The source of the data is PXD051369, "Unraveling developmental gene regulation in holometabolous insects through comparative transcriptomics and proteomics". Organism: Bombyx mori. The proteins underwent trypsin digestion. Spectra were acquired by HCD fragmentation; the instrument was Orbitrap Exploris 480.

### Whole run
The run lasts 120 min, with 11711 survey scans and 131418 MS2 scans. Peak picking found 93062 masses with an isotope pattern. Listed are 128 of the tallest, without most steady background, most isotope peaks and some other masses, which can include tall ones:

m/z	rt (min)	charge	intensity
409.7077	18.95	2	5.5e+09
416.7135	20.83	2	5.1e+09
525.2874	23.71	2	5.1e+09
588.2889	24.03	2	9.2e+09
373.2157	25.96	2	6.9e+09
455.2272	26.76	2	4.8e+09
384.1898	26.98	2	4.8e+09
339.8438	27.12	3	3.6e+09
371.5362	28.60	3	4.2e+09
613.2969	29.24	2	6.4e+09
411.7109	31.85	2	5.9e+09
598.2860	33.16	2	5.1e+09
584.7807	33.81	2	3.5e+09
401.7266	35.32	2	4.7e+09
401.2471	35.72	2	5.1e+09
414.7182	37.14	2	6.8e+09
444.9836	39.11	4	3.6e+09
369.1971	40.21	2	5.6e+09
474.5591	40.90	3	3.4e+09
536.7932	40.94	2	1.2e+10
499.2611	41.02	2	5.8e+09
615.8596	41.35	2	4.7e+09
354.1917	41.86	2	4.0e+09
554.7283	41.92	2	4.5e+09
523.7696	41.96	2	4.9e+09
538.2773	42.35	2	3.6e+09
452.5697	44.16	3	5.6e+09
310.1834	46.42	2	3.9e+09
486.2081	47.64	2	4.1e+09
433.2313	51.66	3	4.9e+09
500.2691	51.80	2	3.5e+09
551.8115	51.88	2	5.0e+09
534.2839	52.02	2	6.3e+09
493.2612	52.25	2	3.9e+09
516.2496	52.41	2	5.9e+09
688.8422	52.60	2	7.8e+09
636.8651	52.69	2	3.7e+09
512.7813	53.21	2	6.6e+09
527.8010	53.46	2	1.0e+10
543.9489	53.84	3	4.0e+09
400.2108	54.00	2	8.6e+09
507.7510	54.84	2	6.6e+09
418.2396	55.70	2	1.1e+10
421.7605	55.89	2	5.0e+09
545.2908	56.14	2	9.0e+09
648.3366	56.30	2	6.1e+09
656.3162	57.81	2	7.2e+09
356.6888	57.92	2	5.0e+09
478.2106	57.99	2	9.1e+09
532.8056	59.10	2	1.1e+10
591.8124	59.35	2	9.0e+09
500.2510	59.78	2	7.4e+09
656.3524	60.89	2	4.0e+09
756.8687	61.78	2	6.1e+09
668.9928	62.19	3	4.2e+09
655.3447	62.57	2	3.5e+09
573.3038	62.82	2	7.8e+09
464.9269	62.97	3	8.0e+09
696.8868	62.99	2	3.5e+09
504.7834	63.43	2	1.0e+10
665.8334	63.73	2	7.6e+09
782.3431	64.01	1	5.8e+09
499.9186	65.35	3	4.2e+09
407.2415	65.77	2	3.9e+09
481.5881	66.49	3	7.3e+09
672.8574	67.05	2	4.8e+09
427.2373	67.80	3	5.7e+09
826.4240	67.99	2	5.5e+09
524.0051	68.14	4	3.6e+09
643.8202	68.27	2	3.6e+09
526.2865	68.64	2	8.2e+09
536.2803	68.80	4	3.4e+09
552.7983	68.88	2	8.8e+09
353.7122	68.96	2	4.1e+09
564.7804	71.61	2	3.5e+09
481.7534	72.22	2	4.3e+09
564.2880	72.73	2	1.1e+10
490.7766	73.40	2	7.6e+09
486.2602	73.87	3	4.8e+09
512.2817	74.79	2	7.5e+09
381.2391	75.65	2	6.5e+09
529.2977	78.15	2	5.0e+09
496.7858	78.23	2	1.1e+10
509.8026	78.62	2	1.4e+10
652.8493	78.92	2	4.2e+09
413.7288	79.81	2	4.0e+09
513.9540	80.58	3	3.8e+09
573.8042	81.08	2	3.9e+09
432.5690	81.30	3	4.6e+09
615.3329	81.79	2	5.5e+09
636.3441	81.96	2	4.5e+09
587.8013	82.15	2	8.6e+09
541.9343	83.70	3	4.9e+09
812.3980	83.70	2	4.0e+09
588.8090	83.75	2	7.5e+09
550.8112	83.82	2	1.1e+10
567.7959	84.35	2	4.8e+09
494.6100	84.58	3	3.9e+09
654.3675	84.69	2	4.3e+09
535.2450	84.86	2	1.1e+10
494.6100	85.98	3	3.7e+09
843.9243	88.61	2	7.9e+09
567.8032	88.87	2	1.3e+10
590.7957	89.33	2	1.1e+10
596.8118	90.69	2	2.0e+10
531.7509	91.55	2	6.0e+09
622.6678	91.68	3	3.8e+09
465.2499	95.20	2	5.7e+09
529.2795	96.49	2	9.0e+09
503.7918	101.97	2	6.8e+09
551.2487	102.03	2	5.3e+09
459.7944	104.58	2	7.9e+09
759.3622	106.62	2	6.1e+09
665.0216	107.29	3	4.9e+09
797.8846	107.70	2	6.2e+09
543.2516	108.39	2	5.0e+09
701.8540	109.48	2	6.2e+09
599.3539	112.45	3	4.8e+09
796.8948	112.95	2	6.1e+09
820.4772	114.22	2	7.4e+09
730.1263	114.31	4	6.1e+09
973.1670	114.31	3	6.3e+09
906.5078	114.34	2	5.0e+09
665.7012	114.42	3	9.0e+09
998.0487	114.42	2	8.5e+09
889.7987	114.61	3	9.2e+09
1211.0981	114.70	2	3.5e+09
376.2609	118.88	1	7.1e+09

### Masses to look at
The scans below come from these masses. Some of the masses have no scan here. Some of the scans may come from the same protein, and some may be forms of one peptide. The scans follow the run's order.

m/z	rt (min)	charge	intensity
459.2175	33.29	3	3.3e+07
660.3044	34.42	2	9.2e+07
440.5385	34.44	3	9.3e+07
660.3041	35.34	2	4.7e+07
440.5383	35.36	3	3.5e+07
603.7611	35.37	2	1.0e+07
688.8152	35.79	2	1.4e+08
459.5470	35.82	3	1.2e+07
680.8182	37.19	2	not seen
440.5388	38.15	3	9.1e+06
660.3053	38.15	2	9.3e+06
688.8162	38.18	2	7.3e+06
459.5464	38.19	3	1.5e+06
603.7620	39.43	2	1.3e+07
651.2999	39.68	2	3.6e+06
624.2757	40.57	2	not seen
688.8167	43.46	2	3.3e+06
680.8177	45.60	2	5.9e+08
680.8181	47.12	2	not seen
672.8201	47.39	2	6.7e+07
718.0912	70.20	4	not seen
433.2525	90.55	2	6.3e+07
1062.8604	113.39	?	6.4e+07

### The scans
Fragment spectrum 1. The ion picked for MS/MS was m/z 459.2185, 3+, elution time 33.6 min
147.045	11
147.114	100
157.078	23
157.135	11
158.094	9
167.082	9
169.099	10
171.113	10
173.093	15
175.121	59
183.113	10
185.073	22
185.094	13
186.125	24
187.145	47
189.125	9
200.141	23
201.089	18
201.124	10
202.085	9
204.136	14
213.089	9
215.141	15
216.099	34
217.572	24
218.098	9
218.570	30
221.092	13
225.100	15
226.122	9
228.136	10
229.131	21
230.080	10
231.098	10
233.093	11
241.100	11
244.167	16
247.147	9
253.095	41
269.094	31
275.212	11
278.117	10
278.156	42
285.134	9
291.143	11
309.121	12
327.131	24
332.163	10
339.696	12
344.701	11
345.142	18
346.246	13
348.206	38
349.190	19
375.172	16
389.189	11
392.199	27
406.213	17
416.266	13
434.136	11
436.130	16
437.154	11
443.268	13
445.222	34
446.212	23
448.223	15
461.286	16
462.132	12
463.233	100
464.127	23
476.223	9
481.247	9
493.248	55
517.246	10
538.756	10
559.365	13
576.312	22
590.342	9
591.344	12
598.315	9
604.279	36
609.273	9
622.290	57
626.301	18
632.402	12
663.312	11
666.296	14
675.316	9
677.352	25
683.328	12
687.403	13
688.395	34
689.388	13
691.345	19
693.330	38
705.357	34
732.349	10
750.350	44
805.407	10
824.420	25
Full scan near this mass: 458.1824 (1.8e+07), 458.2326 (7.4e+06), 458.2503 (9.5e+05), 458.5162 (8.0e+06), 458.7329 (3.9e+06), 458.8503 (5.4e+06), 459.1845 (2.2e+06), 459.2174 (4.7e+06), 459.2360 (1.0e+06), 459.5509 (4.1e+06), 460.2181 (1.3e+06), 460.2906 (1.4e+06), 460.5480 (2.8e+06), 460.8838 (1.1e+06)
Peptide call: [Carbamidomethyl]-KYNYGAETNMK
Match probability: 70%
Other possibilities: K[Carbamidomethyl]YNYGAETNMK [20%]
Too few site-determining ions to place the modification firmly.
Fragment ions under the best match:
mz,ion
147.11,y1
186.13,b1
278.16,y2
327.13,int. ETN-18
332.16,b2-17
345.14,int. ETN
349.19,b2
375.17,y3-17
392.20,y3
445.22,b3-18
463.23,b3
476.22,y4-17
493.25,y4
604.28,y5-18
609.27,b4-17
622.29,y5
626.30,b4
666.30,b5-17
675.32,y6-18
693.33,y6
750.35,y7

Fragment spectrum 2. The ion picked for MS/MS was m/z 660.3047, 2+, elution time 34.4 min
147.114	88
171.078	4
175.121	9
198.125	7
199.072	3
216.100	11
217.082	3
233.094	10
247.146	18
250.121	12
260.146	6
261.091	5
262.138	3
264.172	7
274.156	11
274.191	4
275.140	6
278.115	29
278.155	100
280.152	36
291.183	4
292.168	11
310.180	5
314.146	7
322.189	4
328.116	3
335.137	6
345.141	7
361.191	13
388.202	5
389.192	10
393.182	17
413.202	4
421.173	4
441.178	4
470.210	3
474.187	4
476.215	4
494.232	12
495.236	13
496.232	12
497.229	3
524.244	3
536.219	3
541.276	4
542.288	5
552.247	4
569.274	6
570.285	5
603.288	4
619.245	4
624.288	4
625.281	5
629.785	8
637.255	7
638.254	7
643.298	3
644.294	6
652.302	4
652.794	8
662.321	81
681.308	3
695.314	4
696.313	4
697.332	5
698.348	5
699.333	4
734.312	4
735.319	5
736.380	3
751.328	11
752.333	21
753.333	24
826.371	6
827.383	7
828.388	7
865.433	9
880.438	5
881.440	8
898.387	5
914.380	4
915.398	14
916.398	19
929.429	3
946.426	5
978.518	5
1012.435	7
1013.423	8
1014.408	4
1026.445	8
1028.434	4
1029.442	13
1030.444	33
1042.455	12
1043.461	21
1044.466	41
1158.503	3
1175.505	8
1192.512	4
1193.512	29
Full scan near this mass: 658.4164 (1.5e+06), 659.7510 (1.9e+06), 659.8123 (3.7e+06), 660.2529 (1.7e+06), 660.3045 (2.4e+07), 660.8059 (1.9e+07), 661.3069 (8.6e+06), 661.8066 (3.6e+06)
Peptide call: KYNYGAETN[Deamidated]MK
Match probability: 99%
Fragment ions:
mz,ion
147.11,y1
260.15,y2-18
264.17,a2
274.16,b2-18
275.14,b2-17
278.16,y2
292.17,b2
335.14,int. NYG
388.20,b3-18
393.18,y3
421.17,int. YGAE
441.18,int. YNY
476.22,y4-18
494.23,y4
541.28,a4
552.25,b4-17
569.27,b4
697.33,b6
734.31,y7-17
751.33,y7
826.37,b7
914.38,y8
1028.43,y9
1042.46,b9

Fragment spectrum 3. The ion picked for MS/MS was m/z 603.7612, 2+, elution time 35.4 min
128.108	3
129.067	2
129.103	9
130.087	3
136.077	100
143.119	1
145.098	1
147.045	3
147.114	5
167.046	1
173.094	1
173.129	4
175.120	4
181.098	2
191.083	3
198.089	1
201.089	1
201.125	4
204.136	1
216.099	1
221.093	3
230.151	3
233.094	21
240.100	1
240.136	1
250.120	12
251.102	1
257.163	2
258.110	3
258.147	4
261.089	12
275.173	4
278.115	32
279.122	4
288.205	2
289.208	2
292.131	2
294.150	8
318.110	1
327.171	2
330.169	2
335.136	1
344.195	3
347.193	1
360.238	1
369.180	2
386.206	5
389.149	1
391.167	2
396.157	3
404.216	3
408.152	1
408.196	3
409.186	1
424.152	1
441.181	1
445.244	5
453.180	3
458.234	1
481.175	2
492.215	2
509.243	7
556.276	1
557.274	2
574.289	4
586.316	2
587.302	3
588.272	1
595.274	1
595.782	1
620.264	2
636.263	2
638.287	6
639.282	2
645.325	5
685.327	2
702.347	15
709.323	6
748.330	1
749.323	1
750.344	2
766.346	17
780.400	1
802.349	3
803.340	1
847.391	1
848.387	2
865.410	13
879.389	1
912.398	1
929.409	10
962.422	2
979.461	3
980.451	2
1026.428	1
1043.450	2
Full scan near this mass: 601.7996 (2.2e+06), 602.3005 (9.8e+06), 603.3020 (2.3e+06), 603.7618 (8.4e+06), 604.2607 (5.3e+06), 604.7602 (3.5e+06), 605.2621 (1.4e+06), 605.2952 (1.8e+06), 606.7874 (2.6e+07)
Peptide call: YNYGAETNM[Oxidation]K
Match probability: 99%
Fragment ions:
mz,ion
129.07,int. GA
129.10,y1-18
130.09,y1-17
136.08,immonium Y
147.11,y1
173.09,int. AE-28
198.09,int. TN-18
201.09,int. AE
216.10,int. TN
221.09,int. YG
230.15,y2-64
240.10,int. GAE-18
250.12,a2
258.11,int. GAE
261.09,b2-17
278.12,b2
292.13,int. YGA
294.15,y2
335.14,int. NYG
344.20,y3-64
391.17,y3-17
408.20,y3
424.15,b3-17
441.18,b3
445.24,y4-64
481.18,b4-17
492.22,y4-17
509.24,y4
574.29,y5-64
638.29,y5
645.33,y6-64
702.35,y7-64
709.32,y6
748.33,y7-18
749.32,y7-17
766.35,y7
865.41,y8-64
929.41,y8
979.46,y9-64
1026.43,y9-17
1043.45,y9

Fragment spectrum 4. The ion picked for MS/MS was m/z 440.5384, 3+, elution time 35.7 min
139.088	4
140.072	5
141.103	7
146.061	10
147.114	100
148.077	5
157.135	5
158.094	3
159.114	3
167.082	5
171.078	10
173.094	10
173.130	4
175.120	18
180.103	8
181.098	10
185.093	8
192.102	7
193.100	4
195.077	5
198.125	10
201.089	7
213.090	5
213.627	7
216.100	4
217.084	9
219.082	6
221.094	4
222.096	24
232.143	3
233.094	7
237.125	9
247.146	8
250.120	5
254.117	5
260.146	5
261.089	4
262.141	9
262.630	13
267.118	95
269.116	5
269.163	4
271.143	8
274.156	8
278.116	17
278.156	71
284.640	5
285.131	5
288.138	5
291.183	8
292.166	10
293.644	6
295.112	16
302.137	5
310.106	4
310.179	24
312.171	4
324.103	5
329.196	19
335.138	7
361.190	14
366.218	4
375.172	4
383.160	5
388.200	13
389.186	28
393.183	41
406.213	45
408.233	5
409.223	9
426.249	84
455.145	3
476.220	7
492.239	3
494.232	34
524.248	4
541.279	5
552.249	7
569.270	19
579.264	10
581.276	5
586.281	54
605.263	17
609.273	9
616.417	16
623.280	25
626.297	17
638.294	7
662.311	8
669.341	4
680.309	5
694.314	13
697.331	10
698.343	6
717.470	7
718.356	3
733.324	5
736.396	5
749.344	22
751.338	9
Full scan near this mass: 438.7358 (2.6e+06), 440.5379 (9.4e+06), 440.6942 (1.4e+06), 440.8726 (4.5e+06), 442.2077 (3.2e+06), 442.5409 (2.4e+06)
Same neutral mass as scan 2, in a different charge state. The peaks in common include scan 2's b2, b4, b6, y1, y2, y3, y4 and y7.
Peptide call: KYNYGAETN[Deamidated]MK
Match probability: 99%
Fragment ions:
mz,ion
147.11,y1
260.15,y2-18
274.16,b2-18
278.16,y2
292.17,b2
302.14,int. AET
335.14,int. NYG
375.17,y3-18
388.20,b3-18
389.19,b3-17
393.18,y3
406.21,b3
476.22,y4-18
494.23,y4
541.28,a4
552.25,b4-17
569.27,b4
605.26,y5-18
609.27,b5-17
623.28,y5
626.30,b5
669.34,a6
680.31,b6-17
694.31,y6
697.33,b6
733.32,y7-18
751.34,y7

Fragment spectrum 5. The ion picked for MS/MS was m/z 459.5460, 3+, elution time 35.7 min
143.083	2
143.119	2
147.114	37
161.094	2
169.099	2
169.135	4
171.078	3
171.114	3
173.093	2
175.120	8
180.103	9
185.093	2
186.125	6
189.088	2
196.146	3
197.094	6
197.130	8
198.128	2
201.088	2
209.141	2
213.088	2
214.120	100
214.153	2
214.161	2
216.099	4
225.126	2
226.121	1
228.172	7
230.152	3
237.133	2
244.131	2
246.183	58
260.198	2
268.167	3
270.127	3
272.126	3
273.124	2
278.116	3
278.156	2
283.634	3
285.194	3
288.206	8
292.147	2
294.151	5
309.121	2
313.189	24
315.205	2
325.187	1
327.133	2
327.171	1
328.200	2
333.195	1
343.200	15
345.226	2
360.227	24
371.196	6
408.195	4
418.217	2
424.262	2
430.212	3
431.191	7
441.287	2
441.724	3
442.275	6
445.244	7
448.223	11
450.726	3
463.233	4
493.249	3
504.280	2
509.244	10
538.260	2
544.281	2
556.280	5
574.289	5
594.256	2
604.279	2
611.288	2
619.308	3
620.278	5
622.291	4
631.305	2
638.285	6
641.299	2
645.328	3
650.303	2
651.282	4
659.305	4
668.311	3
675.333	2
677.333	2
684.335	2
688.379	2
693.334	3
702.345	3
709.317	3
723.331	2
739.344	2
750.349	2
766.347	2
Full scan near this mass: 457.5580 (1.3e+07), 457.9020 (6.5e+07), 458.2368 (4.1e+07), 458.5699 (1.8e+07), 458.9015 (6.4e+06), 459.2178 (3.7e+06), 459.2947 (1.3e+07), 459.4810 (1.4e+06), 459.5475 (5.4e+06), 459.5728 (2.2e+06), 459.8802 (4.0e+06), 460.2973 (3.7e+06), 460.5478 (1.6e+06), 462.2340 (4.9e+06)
Relative to scan 3, the neutral mass is about 170.11 Da heavier. Shared peaks include scan 3's y1, y2, y3, y4, y5 and y7. Shifted by that mass: scan 3's b2 to 448.22 (b3 here), b3 to 611.29 (b4 here).
Peptide call: [Acetyl]-KYNYGAETNM[Oxidation]K
Match probability: 85%
Fragment ions:
mz,ion
143.12,a1
147.11,y1
171.11,b1
216.10,b3-17^2
230.15,y2-64
294.15,y2
408.20,y3
430.21,b3-18
445.24,y4-64
448.22,b3
509.24,y4
574.29,y5-64
594.26,b4-17
611.29,b4
620.28,y5-18
638.29,y5
645.33,y6-64
650.30,b5-18
651.28,b5-17
668.31,b5
702.35,y7-64
739.34,b6
766.35,y7

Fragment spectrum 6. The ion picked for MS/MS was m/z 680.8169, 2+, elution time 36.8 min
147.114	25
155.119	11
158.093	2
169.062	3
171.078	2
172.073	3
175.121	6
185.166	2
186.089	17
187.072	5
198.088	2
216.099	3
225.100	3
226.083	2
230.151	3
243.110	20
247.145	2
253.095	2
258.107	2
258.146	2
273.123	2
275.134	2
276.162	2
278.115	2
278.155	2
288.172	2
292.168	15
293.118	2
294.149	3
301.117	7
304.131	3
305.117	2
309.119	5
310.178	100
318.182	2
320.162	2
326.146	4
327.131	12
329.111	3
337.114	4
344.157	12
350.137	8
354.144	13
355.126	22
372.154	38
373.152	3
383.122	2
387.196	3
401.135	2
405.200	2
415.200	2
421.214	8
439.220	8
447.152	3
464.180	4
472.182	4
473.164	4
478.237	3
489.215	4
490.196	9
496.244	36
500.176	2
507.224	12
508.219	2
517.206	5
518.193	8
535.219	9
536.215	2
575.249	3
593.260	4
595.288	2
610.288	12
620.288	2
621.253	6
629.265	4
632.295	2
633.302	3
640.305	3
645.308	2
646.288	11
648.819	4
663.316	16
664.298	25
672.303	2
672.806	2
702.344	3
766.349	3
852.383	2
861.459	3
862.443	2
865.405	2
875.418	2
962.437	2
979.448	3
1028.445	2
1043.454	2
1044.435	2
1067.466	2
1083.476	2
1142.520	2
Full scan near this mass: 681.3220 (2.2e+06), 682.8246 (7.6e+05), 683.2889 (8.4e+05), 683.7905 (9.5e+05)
Peptide call: none found

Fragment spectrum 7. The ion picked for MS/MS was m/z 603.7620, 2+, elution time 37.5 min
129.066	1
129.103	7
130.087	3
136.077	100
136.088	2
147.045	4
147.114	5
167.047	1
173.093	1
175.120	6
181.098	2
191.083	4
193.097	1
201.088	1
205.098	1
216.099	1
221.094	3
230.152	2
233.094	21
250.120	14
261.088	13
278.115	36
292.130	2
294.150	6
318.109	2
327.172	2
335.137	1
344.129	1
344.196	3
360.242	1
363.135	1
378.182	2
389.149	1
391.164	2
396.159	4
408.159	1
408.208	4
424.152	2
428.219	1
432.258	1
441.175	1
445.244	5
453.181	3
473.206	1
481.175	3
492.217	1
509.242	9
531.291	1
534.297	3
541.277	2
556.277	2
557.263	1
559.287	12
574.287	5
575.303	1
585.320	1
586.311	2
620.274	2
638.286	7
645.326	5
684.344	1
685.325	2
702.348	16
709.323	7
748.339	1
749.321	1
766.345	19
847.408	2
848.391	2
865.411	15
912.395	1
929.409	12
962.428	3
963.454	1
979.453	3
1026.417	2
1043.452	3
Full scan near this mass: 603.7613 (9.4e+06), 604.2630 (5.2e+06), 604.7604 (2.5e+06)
The same precursor as scan 3, but 2 min later. Recurring here: scan 3's y1, y2, y4, y5, y6, y7, y8 and y9.
Peptide call: YNYGAETNM[Oxidation]K
Match probability: 99%
Fragment ions:
mz,ion
129.07,int. GA
129.10,y1-18
130.09,y1-17
136.08,immonium Y
147.11,y1
173.09,int. AE-28
193.10,int. YG-28
201.09,int. AE
216.10,int. TN
221.09,int. YG
230.15,y2-64
250.12,a2
261.09,b2-17
278.12,b2
292.13,int. YGA
294.15,y2
335.14,int. NYG
344.20,y3-64
363.14,int. TNM[Oxidation]
391.16,y3-17
424.15,b3-17
441.18,b3
445.24,y4-64
481.18,b4-17
492.22,y4-17
509.24,y4
574.29,y5-64
620.27,y5-18
638.29,y5
645.33,y6-64
702.35,y7-64
709.32,y6
748.34,y7-18
749.32,y7-17
766.35,y7
865.41,y8-64
929.41,y8
979.45,y9-64
1026.42,y9-17
1043.45,y9

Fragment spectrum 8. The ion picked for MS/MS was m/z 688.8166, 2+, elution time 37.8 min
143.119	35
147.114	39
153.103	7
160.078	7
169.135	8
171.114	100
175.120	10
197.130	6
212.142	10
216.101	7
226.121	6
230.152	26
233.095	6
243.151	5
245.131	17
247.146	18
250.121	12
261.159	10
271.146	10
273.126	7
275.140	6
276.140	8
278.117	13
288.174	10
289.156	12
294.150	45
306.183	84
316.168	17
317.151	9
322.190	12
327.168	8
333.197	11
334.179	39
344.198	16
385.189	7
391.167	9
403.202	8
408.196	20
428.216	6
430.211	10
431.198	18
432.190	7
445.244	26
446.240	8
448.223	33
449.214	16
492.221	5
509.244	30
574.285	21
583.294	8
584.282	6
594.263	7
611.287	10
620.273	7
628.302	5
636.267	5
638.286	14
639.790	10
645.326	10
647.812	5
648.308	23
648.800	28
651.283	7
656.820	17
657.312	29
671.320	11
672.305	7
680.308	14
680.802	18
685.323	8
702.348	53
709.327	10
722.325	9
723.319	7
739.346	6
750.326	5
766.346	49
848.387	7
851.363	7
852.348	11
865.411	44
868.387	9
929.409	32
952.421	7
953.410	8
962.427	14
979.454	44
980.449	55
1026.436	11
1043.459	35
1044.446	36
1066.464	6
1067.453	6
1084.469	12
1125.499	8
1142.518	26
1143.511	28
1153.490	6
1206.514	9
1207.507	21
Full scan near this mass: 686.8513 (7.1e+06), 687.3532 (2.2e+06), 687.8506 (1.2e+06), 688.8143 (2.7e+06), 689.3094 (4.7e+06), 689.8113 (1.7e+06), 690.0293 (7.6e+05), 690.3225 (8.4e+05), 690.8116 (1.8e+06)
Same neutral mass as scan 5, in a different charge state, but 2 min later. The peaks in common include scan 5's b4, b6, y1, y2, y3, y4, y5 and y7.
Peptide call: [Acetyl]-KYNYGAETNM[Oxidation]K
Match probability: 90%
Fragment ions:
mz,ion
143.12,a1
147.11,y1
171.11,b1
216.10,int. TN
230.15,y2-64
250.12,int. YN-28
276.14,y2-18
278.12,int. YN
294.15,y2
306.18,a2
316.17,b2-18
317.15,b2-17
334.18,b2
344.20,y3-64
391.17,y3-17
408.20,y3
430.21,b3-18
431.20,b3-17
445.24,y4-64
448.22,b3
492.22,y4-17
509.24,y4
574.29,y5-64
583.29,a4
594.26,b4-17
611.29,b4
620.27,y5-18
638.29,y5
645.33,y6-64
651.28,b5-17
656.82,precursor-64^2
680.31,precursor-17^2
702.35,y7-64
709.33,y6
722.33,b6-17
739.35,b6
766.35,y7
851.36,b7-17
865.41,y8-64
868.39,b7
929.41,y8
979.45,y9-64
1026.44,y9-17
1043.46,y9
1066.46,b9-17
1142.52,y10-64
1206.51,y10

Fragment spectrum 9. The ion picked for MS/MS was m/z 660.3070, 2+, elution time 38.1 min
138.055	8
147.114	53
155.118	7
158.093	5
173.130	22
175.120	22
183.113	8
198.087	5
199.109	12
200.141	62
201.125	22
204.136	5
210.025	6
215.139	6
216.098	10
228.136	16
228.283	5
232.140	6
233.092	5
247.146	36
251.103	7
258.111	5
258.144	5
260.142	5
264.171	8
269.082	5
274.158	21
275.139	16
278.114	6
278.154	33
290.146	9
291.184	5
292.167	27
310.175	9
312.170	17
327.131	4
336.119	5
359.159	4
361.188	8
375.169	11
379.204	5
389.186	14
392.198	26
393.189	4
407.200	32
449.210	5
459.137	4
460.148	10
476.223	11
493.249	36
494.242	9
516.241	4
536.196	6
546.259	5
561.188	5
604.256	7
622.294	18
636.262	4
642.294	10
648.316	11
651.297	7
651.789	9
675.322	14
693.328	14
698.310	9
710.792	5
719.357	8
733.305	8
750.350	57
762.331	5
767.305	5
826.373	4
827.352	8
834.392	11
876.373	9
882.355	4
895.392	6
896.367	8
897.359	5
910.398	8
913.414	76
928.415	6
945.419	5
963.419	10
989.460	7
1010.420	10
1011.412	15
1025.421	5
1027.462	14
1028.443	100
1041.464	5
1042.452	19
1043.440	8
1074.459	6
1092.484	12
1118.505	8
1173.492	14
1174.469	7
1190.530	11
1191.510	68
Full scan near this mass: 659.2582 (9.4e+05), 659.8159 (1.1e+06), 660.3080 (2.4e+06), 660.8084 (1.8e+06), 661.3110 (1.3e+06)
Same precursor as scan 2, but 4 min later. A modification may sit on another residue here, which would move the fragments between the two sites. Recurring here: that scan's b2, b9, y1, y2 and y9.
Peptide call: KYN[Deamidated]YGAETNMK
Match probability: 99%
Fragment ions:
mz,ion
147.11,y1
198.09,int. TN-18
216.10,int. TN
258.11,int. GAE
260.14,y2-18
264.17,a2
274.16,b2-18
275.14,b2-17
278.15,y2
292.17,b2
336.12,int. N[Deamidated]YG
359.16,int. GAET
375.17,y3-17
379.20,a3
389.19,b3-18
392.20,y3
407.20,b3
476.22,y4-17
493.25,y4
622.29,y5
651.30,precursor-18^2
651.79,precursor-17^2
675.32,y6-18
693.33,y6
698.31,b6
750.35,y7
827.35,b7
895.39,y8-18
910.40,b8-18
913.41,y8
928.42,b8
1010.42,y9-18
1011.41,y9-17
1025.42,b9-17
1028.44,y9
1042.45,b9
1173.49,b10
1174.47,y10-17
1191.51,y10

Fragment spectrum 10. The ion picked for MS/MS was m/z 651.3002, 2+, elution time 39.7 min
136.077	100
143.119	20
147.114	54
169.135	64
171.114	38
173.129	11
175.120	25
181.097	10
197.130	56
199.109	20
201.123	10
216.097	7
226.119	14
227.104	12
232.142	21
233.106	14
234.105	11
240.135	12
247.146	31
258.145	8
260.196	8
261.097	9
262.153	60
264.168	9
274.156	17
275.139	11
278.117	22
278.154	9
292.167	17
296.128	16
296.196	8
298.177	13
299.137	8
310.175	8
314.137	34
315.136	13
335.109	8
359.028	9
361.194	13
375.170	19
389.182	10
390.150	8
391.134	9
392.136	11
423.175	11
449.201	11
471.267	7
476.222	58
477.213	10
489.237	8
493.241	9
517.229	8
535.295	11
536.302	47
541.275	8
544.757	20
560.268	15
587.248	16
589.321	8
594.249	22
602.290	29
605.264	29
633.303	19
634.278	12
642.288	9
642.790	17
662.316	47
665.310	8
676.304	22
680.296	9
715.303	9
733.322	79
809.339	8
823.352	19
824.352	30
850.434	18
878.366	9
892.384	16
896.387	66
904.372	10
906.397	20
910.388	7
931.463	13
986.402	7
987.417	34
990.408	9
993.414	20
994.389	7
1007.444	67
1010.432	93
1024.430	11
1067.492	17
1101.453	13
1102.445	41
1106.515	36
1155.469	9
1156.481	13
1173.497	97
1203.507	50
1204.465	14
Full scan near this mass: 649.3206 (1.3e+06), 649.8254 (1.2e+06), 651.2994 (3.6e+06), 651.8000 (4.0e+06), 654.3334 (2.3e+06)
Against scan 4, the neutral mass is about 18.01 Da lighter. The peaks in common include that scan's b2, y1 and y2. Shifted by that mass: scan 4's y3 to 375.17, y4 to 476.22, y5 to 605.26, y6 to 676.30, y7 to 733.32.
Peptide call: KYNYGAETN[Ammonia-loss]MK
Match probability: 70%
Fragment ions:
mz,ion
136.08,immonium Y
147.11,y1
264.17,a2
274.16,b2-18
275.14,b2-17
278.15,y2
292.17,b2
375.17,y3
389.18,b3-17
476.22,y4
587.25,y10^2
605.26,y5
642.29,precursor-18^2
642.79,precursor-17^2
676.30,y6
680.30,b6-17
715.30,y7-18
733.32,y7
809.34,b7-17
878.37,y8-18
896.39,y8
910.39,b8-17
993.41,y9-17
1010.43,y9
1024.43,b9
1155.47,b10
1156.48,y10-17
1173.50,y10

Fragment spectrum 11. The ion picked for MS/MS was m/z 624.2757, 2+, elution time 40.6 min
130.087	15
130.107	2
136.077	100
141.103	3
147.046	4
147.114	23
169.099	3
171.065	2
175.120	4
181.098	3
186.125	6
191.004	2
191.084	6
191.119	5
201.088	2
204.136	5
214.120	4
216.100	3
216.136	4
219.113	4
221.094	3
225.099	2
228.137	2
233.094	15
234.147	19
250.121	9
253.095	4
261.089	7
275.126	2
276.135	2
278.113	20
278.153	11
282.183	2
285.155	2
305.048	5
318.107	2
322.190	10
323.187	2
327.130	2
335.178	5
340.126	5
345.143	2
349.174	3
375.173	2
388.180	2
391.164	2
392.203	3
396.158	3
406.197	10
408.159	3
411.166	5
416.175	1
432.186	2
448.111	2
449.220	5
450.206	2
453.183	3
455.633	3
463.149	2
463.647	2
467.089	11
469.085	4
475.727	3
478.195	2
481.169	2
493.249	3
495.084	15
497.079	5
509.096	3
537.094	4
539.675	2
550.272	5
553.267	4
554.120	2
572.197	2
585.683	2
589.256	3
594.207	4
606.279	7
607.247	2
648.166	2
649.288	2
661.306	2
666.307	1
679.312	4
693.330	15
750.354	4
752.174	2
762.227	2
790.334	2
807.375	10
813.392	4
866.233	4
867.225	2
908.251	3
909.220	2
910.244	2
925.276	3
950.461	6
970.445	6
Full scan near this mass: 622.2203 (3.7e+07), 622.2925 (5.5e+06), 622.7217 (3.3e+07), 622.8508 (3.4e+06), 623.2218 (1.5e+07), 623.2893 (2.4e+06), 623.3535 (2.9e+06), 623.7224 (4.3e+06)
Peptide call: YNYGAETNMK[Carbamidomethyl]
Match probability: 35%
Other possibilities: YNYGAETNM[Carbamidomethyl]K [25%]; YNYGAE[Carbamidomethyl]TNMK [10%]
Too few site-determining ions to place the modification firmly.
Fragment ions under the best match:
mz,ion
136.08,immonium Y
186.13,y1-18
204.14,y1
250.12,a2
261.09,b2-17
278.11,b2
335.18,y2
345.14,int. ETN
432.19,y3-17
449.22,y3
481.17,b4-17
550.27,y4
661.31,y5-18
679.31,y5
750.35,y6
790.33,y7-17
807.38,y7
970.45,y8

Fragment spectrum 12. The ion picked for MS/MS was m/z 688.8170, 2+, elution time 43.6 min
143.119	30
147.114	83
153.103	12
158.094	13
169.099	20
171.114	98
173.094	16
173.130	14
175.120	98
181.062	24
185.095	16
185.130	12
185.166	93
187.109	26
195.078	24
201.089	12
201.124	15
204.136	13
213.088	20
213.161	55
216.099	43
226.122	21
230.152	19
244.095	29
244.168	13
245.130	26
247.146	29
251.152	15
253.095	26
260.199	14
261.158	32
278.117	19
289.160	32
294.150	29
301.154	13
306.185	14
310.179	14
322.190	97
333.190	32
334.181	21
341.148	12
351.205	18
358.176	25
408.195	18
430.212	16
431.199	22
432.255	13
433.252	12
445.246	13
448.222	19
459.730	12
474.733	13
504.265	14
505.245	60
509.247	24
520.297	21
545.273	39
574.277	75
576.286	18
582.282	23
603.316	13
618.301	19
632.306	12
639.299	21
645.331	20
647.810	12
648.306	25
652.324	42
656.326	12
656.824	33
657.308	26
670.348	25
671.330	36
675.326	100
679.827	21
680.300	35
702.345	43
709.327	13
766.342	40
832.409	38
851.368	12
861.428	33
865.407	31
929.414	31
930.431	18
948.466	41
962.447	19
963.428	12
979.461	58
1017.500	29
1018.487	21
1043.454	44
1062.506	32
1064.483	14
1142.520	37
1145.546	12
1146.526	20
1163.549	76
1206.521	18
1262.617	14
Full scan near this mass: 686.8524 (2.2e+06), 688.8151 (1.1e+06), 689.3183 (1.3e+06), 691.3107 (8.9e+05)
The same precursor as scan 8, but 6 min later. The peaks in common include that scan's y2, y3, y4, y6, y7, y8, y9 and y10.
Peptide call: [Acetyl]-KYNYGAETNM[Oxidation]K
Match probability: 90%
Fragment ions:
mz,ion
143.12,a1
147.11,y1
171.11,b1
230.15,y2-64
294.15,y2
306.19,a2
334.18,b2
408.20,y3
430.21,b3-18
431.20,b3-17
445.25,y4-64
448.22,b3
509.25,y4
645.33,y6-64
680.30,precursor-17^2
702.35,y7-64
709.33,y6
766.34,y7
851.37,b7-17
865.41,y8-64
929.41,y8
979.46,y9-64
1043.45,y9
1142.52,y10-64
1206.52,y10

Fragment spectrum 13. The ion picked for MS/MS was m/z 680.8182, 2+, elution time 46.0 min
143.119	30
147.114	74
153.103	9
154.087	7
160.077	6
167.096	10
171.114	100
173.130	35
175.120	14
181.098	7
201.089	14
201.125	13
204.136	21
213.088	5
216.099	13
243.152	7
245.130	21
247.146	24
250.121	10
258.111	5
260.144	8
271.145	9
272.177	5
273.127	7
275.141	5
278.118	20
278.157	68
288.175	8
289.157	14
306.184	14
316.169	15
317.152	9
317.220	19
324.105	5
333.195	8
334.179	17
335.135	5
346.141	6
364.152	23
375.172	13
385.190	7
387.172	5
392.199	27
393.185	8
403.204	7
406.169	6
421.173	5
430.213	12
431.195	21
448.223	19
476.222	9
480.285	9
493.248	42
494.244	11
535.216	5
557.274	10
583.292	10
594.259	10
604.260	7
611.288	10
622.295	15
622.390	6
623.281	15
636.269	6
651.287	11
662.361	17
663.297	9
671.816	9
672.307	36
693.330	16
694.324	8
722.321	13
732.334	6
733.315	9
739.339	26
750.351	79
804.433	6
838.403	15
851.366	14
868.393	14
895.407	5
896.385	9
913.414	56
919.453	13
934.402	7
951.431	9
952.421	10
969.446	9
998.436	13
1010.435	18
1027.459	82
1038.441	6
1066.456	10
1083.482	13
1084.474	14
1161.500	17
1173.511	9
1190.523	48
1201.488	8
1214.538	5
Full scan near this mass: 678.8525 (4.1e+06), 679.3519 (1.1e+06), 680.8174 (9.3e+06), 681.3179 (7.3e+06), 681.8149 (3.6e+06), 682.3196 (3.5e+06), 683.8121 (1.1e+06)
Compared with scan 5, the neutral mass is about 15.99 Da lighter. Recurring here: that scan's b1, b3, b4 and y1. Shifted by that mass: scan 5's y2 to 278.16, y3 to 392.20, y4 to 493.25, y5 to 622.30, y7 to 750.35.
Peptide call: [Acetyl]-KYNYGAETNMK
Match probability: 90%
Fragment ions:
mz,ion
143.12,a1
147.11,y1
171.11,b1
201.09,int. AE
216.10,int. TN
250.12,int. YN-28
258.11,int. GAE
260.14,y2-18
278.12,int. YN
278.16,y2
306.18,a2
316.17,b2-18
317.15,b2-17
334.18,b2
335.14,int. NYG
375.17,y3-17
392.20,y3
421.17,int. YGAE
430.21,b3-18
431.20,b3-17
448.22,b3
476.22,y4-17
493.25,y4
583.29,a4
594.26,b4-17
611.29,b4
622.30,y5
651.29,b5-17
671.82,precursor-18^2
672.31,precursor-17^2
693.33,y6
722.32,b6-17
732.33,y7-18
750.35,y7
851.37,b7-17
868.39,b7
895.41,y8-18
896.39,y8-17
913.41,y8
951.43,b8-18
952.42,b8-17
969.45,b8
1010.44,y9-17
1027.46,y9
1066.46,b9-17
1083.48,b9
1190.52,y10

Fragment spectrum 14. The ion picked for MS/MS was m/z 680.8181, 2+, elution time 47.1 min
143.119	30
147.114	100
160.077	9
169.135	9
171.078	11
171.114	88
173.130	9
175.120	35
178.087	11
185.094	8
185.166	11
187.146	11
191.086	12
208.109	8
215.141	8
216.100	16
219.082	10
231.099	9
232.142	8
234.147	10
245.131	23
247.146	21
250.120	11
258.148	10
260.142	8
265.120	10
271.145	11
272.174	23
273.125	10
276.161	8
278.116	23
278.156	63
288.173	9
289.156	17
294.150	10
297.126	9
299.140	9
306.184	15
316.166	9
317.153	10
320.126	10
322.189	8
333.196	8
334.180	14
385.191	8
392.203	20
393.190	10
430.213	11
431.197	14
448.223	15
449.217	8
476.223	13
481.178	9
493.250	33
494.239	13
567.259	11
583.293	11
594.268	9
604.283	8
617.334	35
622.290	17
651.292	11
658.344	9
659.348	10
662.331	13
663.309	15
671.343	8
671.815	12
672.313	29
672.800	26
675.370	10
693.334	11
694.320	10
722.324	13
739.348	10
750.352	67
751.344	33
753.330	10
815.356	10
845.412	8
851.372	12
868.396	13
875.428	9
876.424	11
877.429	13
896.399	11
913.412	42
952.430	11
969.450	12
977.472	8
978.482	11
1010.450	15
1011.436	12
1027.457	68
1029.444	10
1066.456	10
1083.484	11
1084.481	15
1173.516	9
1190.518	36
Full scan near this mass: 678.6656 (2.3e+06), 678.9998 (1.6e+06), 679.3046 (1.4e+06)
Same precursor as scan 13. The peaks in common include scan 13's y3, y4, y5, y6, y7, y8, y9 and y10.
Peptide call: [Acetyl]-KYNYGAETNMK
Match probability: 90%
Fragment ions:
mz,ion
143.12,a1
147.11,y1
171.11,b1
216.10,int. TN
231.10,int. ET
250.12,int. YN-28
278.12,int. YN
278.16,y2
306.18,a2
316.17,b2-18
317.15,b2-17
334.18,b2
392.20,y3
430.21,b3-18
431.20,b3-17
448.22,b3
476.22,y4-17
493.25,y4
594.27,b4-17
604.28,y5-18
622.29,y5
651.29,b5-17
671.82,precursor-18^2
672.31,precursor-17^2
693.33,y6
722.32,b6-17
739.35,b6
750.35,y7
851.37,b7-17
868.40,b7
896.40,y8-17
913.41,y8
952.43,b8-17
969.45,b8
1010.45,y9-17
1027.46,y9
1066.46,b9-17
1083.48,b9
1084.48,b9 iso1
1173.52,y10-17
1190.52,y10

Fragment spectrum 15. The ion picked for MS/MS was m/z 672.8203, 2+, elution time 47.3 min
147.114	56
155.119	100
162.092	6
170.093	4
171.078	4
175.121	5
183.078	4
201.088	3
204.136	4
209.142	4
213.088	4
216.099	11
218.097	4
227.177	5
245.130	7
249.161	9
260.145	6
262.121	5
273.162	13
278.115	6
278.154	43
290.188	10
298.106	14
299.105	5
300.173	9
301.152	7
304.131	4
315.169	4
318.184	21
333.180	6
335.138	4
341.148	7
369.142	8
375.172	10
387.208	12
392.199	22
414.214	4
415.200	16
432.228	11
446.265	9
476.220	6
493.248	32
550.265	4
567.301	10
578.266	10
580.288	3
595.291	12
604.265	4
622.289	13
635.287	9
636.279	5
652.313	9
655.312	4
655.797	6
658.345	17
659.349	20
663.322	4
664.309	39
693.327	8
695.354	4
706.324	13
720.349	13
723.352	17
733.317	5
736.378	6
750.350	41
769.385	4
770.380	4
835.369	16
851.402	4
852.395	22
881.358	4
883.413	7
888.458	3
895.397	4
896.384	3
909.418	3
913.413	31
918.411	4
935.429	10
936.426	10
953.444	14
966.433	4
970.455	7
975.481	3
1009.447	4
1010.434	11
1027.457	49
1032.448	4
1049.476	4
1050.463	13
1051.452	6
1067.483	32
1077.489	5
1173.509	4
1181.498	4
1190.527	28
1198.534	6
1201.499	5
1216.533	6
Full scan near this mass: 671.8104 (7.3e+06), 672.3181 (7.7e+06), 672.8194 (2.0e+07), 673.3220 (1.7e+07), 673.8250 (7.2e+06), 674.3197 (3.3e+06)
Relative to scan 14, the neutral mass is about 16.00 Da lighter. The peaks in common include scan 14's y3, y4, y5, y6, y7, y8, y9 and y10. Shifted by that mass: scan 14's b1 to 155.12, b2 to 318.18, b3 to 432.23, b6 to 723.35, b7 to 852.40.
Peptide call: [Delta:H(2)C(2)]-KYNYGAETNMK
Match probability: 90%
Fragment ions:
mz,ion
147.11,y1
155.12,b1
183.08,int. AE-18
201.09,int. AE
216.10,int. TN
260.15,y2-18
278.12,int. YN
278.15,y2
290.19,a2
300.17,b2-18
318.18,b2
335.14,int. NYG
375.17,y3-17
392.20,y3
414.21,b3-18
415.20,b3-17
432.23,b3
476.22,y4-17
493.25,y4
567.30,a4
578.27,b4-17
595.29,b4
622.29,y5
635.29,b5-17
652.31,b5
664.31,precursor-17^2
693.33,y6
695.35,a6
706.32,b6-17
723.35,b6
733.32,y7-17
750.35,y7
835.37,b7-17
852.40,b7
895.40,y8-18
896.38,y8-17
913.41,y8
935.43,b8-18
936.43,b8-18 iso1
953.44,b8
1009.45,y9-18
1010.43,y9-17
1027.46,y9
1049.48,b9-18
1050.46,b9-17
1067.48,b9
1181.50,b10-17
1190.53,y10
1198.53,b10

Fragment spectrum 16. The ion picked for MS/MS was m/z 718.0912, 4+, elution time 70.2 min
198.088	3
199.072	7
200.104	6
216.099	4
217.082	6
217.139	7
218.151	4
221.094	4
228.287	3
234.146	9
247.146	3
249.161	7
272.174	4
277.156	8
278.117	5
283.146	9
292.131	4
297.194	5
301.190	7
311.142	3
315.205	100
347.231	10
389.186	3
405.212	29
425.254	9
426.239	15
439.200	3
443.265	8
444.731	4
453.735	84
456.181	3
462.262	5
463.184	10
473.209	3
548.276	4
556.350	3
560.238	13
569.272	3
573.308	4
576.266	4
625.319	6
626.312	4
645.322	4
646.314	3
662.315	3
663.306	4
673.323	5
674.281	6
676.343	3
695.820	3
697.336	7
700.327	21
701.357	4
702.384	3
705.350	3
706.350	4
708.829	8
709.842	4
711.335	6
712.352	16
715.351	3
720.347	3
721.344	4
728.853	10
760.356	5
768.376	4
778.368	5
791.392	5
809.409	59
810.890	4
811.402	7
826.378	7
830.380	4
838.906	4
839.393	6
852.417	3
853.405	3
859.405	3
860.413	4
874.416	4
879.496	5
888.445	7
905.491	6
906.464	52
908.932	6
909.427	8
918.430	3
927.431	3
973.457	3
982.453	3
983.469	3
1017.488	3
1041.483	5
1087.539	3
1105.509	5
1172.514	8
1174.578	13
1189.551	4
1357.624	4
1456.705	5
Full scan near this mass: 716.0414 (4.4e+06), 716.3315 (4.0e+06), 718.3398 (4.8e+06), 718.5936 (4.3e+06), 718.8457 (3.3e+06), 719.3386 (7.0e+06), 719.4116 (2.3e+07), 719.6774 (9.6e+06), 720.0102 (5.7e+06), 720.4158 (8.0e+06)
Against scan 2, this peptide measures about 1549.74 Da heavier. Recurring here: scan 2's b4, b6 and b7.
Peptide call: KYNYGAETNMK[Carbamidomethyl]VYGASEPPSYDLSK
Match probability: 90%
Fragment ions:
mz,ion
198.09,int. TN-18
199.07,int. SE-18
216.10,int. TN
217.08,int. SE
221.09,int. YG
234.15,y2
278.12,int. YN
292.13,int. YGA
347.23,y3
389.19,b3-17
405.21,y7^2
444.73,y8-18^2
453.74,y8^2
462.26,y4
463.18,int. PSYD
560.24,int. PPSYD
569.27,b4
576.27,int. PSYDL
625.32,y5
663.31,int. PSYDLS
673.32,int. PPSYDL
697.34,b6
712.35,y6
720.35,b12-17^2
728.85,b12^2
791.39,y7-18
809.41,y7
826.38,b7
830.38,b14-17^2
874.42,b15^2
888.45,y8-18
906.46,y8
908.93,b16-18^2
909.43,b16-18^2 iso1
927.43,b8
982.45,b17^2
1017.49,y9-18
1105.51,y10-17
1172.51,b10
1357.62,b11
1456.71,b12

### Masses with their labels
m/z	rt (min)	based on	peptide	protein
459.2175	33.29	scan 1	[Carbamidomethyl]-KYNYGAETNMK (site uncertain)	Egg-specific protein (Q17219)
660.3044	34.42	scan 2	KYNYGAETN[Deamidated]MK	Egg-specific protein (Q17219)
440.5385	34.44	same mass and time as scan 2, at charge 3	KYNYGAETN[Deamidated]MK	Egg-specific protein (Q17219)
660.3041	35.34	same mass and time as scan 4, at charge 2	KYNYGAETN[Deamidated]MK	Egg-specific protein (Q17219)
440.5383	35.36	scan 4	KYNYGAETN[Deamidated]MK	Egg-specific protein (Q17219)
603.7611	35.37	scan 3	YNYGAETNM[Oxidation]K	Egg-specific protein (Q17219)
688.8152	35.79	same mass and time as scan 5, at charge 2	[Acetyl]-KYNYGAETNM[Oxidation]K	Egg-specific protein (Q17219)
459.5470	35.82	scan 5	[Acetyl]-KYNYGAETNM[Oxidation]K	Egg-specific protein (Q17219)
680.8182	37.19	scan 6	unlabelled	-
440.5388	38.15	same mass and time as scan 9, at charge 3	KYN[Deamidated]YGAETNMK	Egg-specific protein (Q17219)
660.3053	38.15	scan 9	KYN[Deamidated]YGAETNMK	Egg-specific protein (Q17219)
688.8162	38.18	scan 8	[Acetyl]-KYNYGAETNM[Oxidation]K	Egg-specific protein (Q17219)
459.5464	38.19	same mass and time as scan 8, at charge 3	[Acetyl]-KYNYGAETNM[Oxidation]K	Egg-specific protein (Q17219)
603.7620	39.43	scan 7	YNYGAETNM[Oxidation]K	Egg-specific protein (Q17219)
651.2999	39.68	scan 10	KYNYGAETN[Ammonia-loss]MK (uncertain)	Egg-specific protein (Q17219), if the peptide is right
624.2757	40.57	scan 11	YNYGAETNMK[Carbamidomethyl] (only a guess)	Egg-specific protein (Q17219), if the peptide is right
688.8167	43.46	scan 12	[Acetyl]-KYNYGAETNM[Oxidation]K	Egg-specific protein (Q17219)
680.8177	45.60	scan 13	[Acetyl]-KYNYGAETNMK	Egg-specific protein (Q17219)
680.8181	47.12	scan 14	[Acetyl]-KYNYGAETNMK	Egg-specific protein (Q17219)
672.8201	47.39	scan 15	[Delta:H(2)C(2)]-KYNYGAETNMK	Egg-specific protein (Q17219)
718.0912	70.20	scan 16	KYNYGAETNMK[Carbamidomethyl]VYGASEPPSYDLSK	Egg-specific protein (Q17219)
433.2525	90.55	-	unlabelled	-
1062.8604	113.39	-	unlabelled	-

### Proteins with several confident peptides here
- Scans 1, 2, 3, 4, 5, 7, 8, 9, 12, 13, 14, 15 and 16: 3 peptides of Egg-specific protein (693022, Q17219). These scans cover residues 465-489 of its 559 residues. Scans 10 and 11 may belong here too.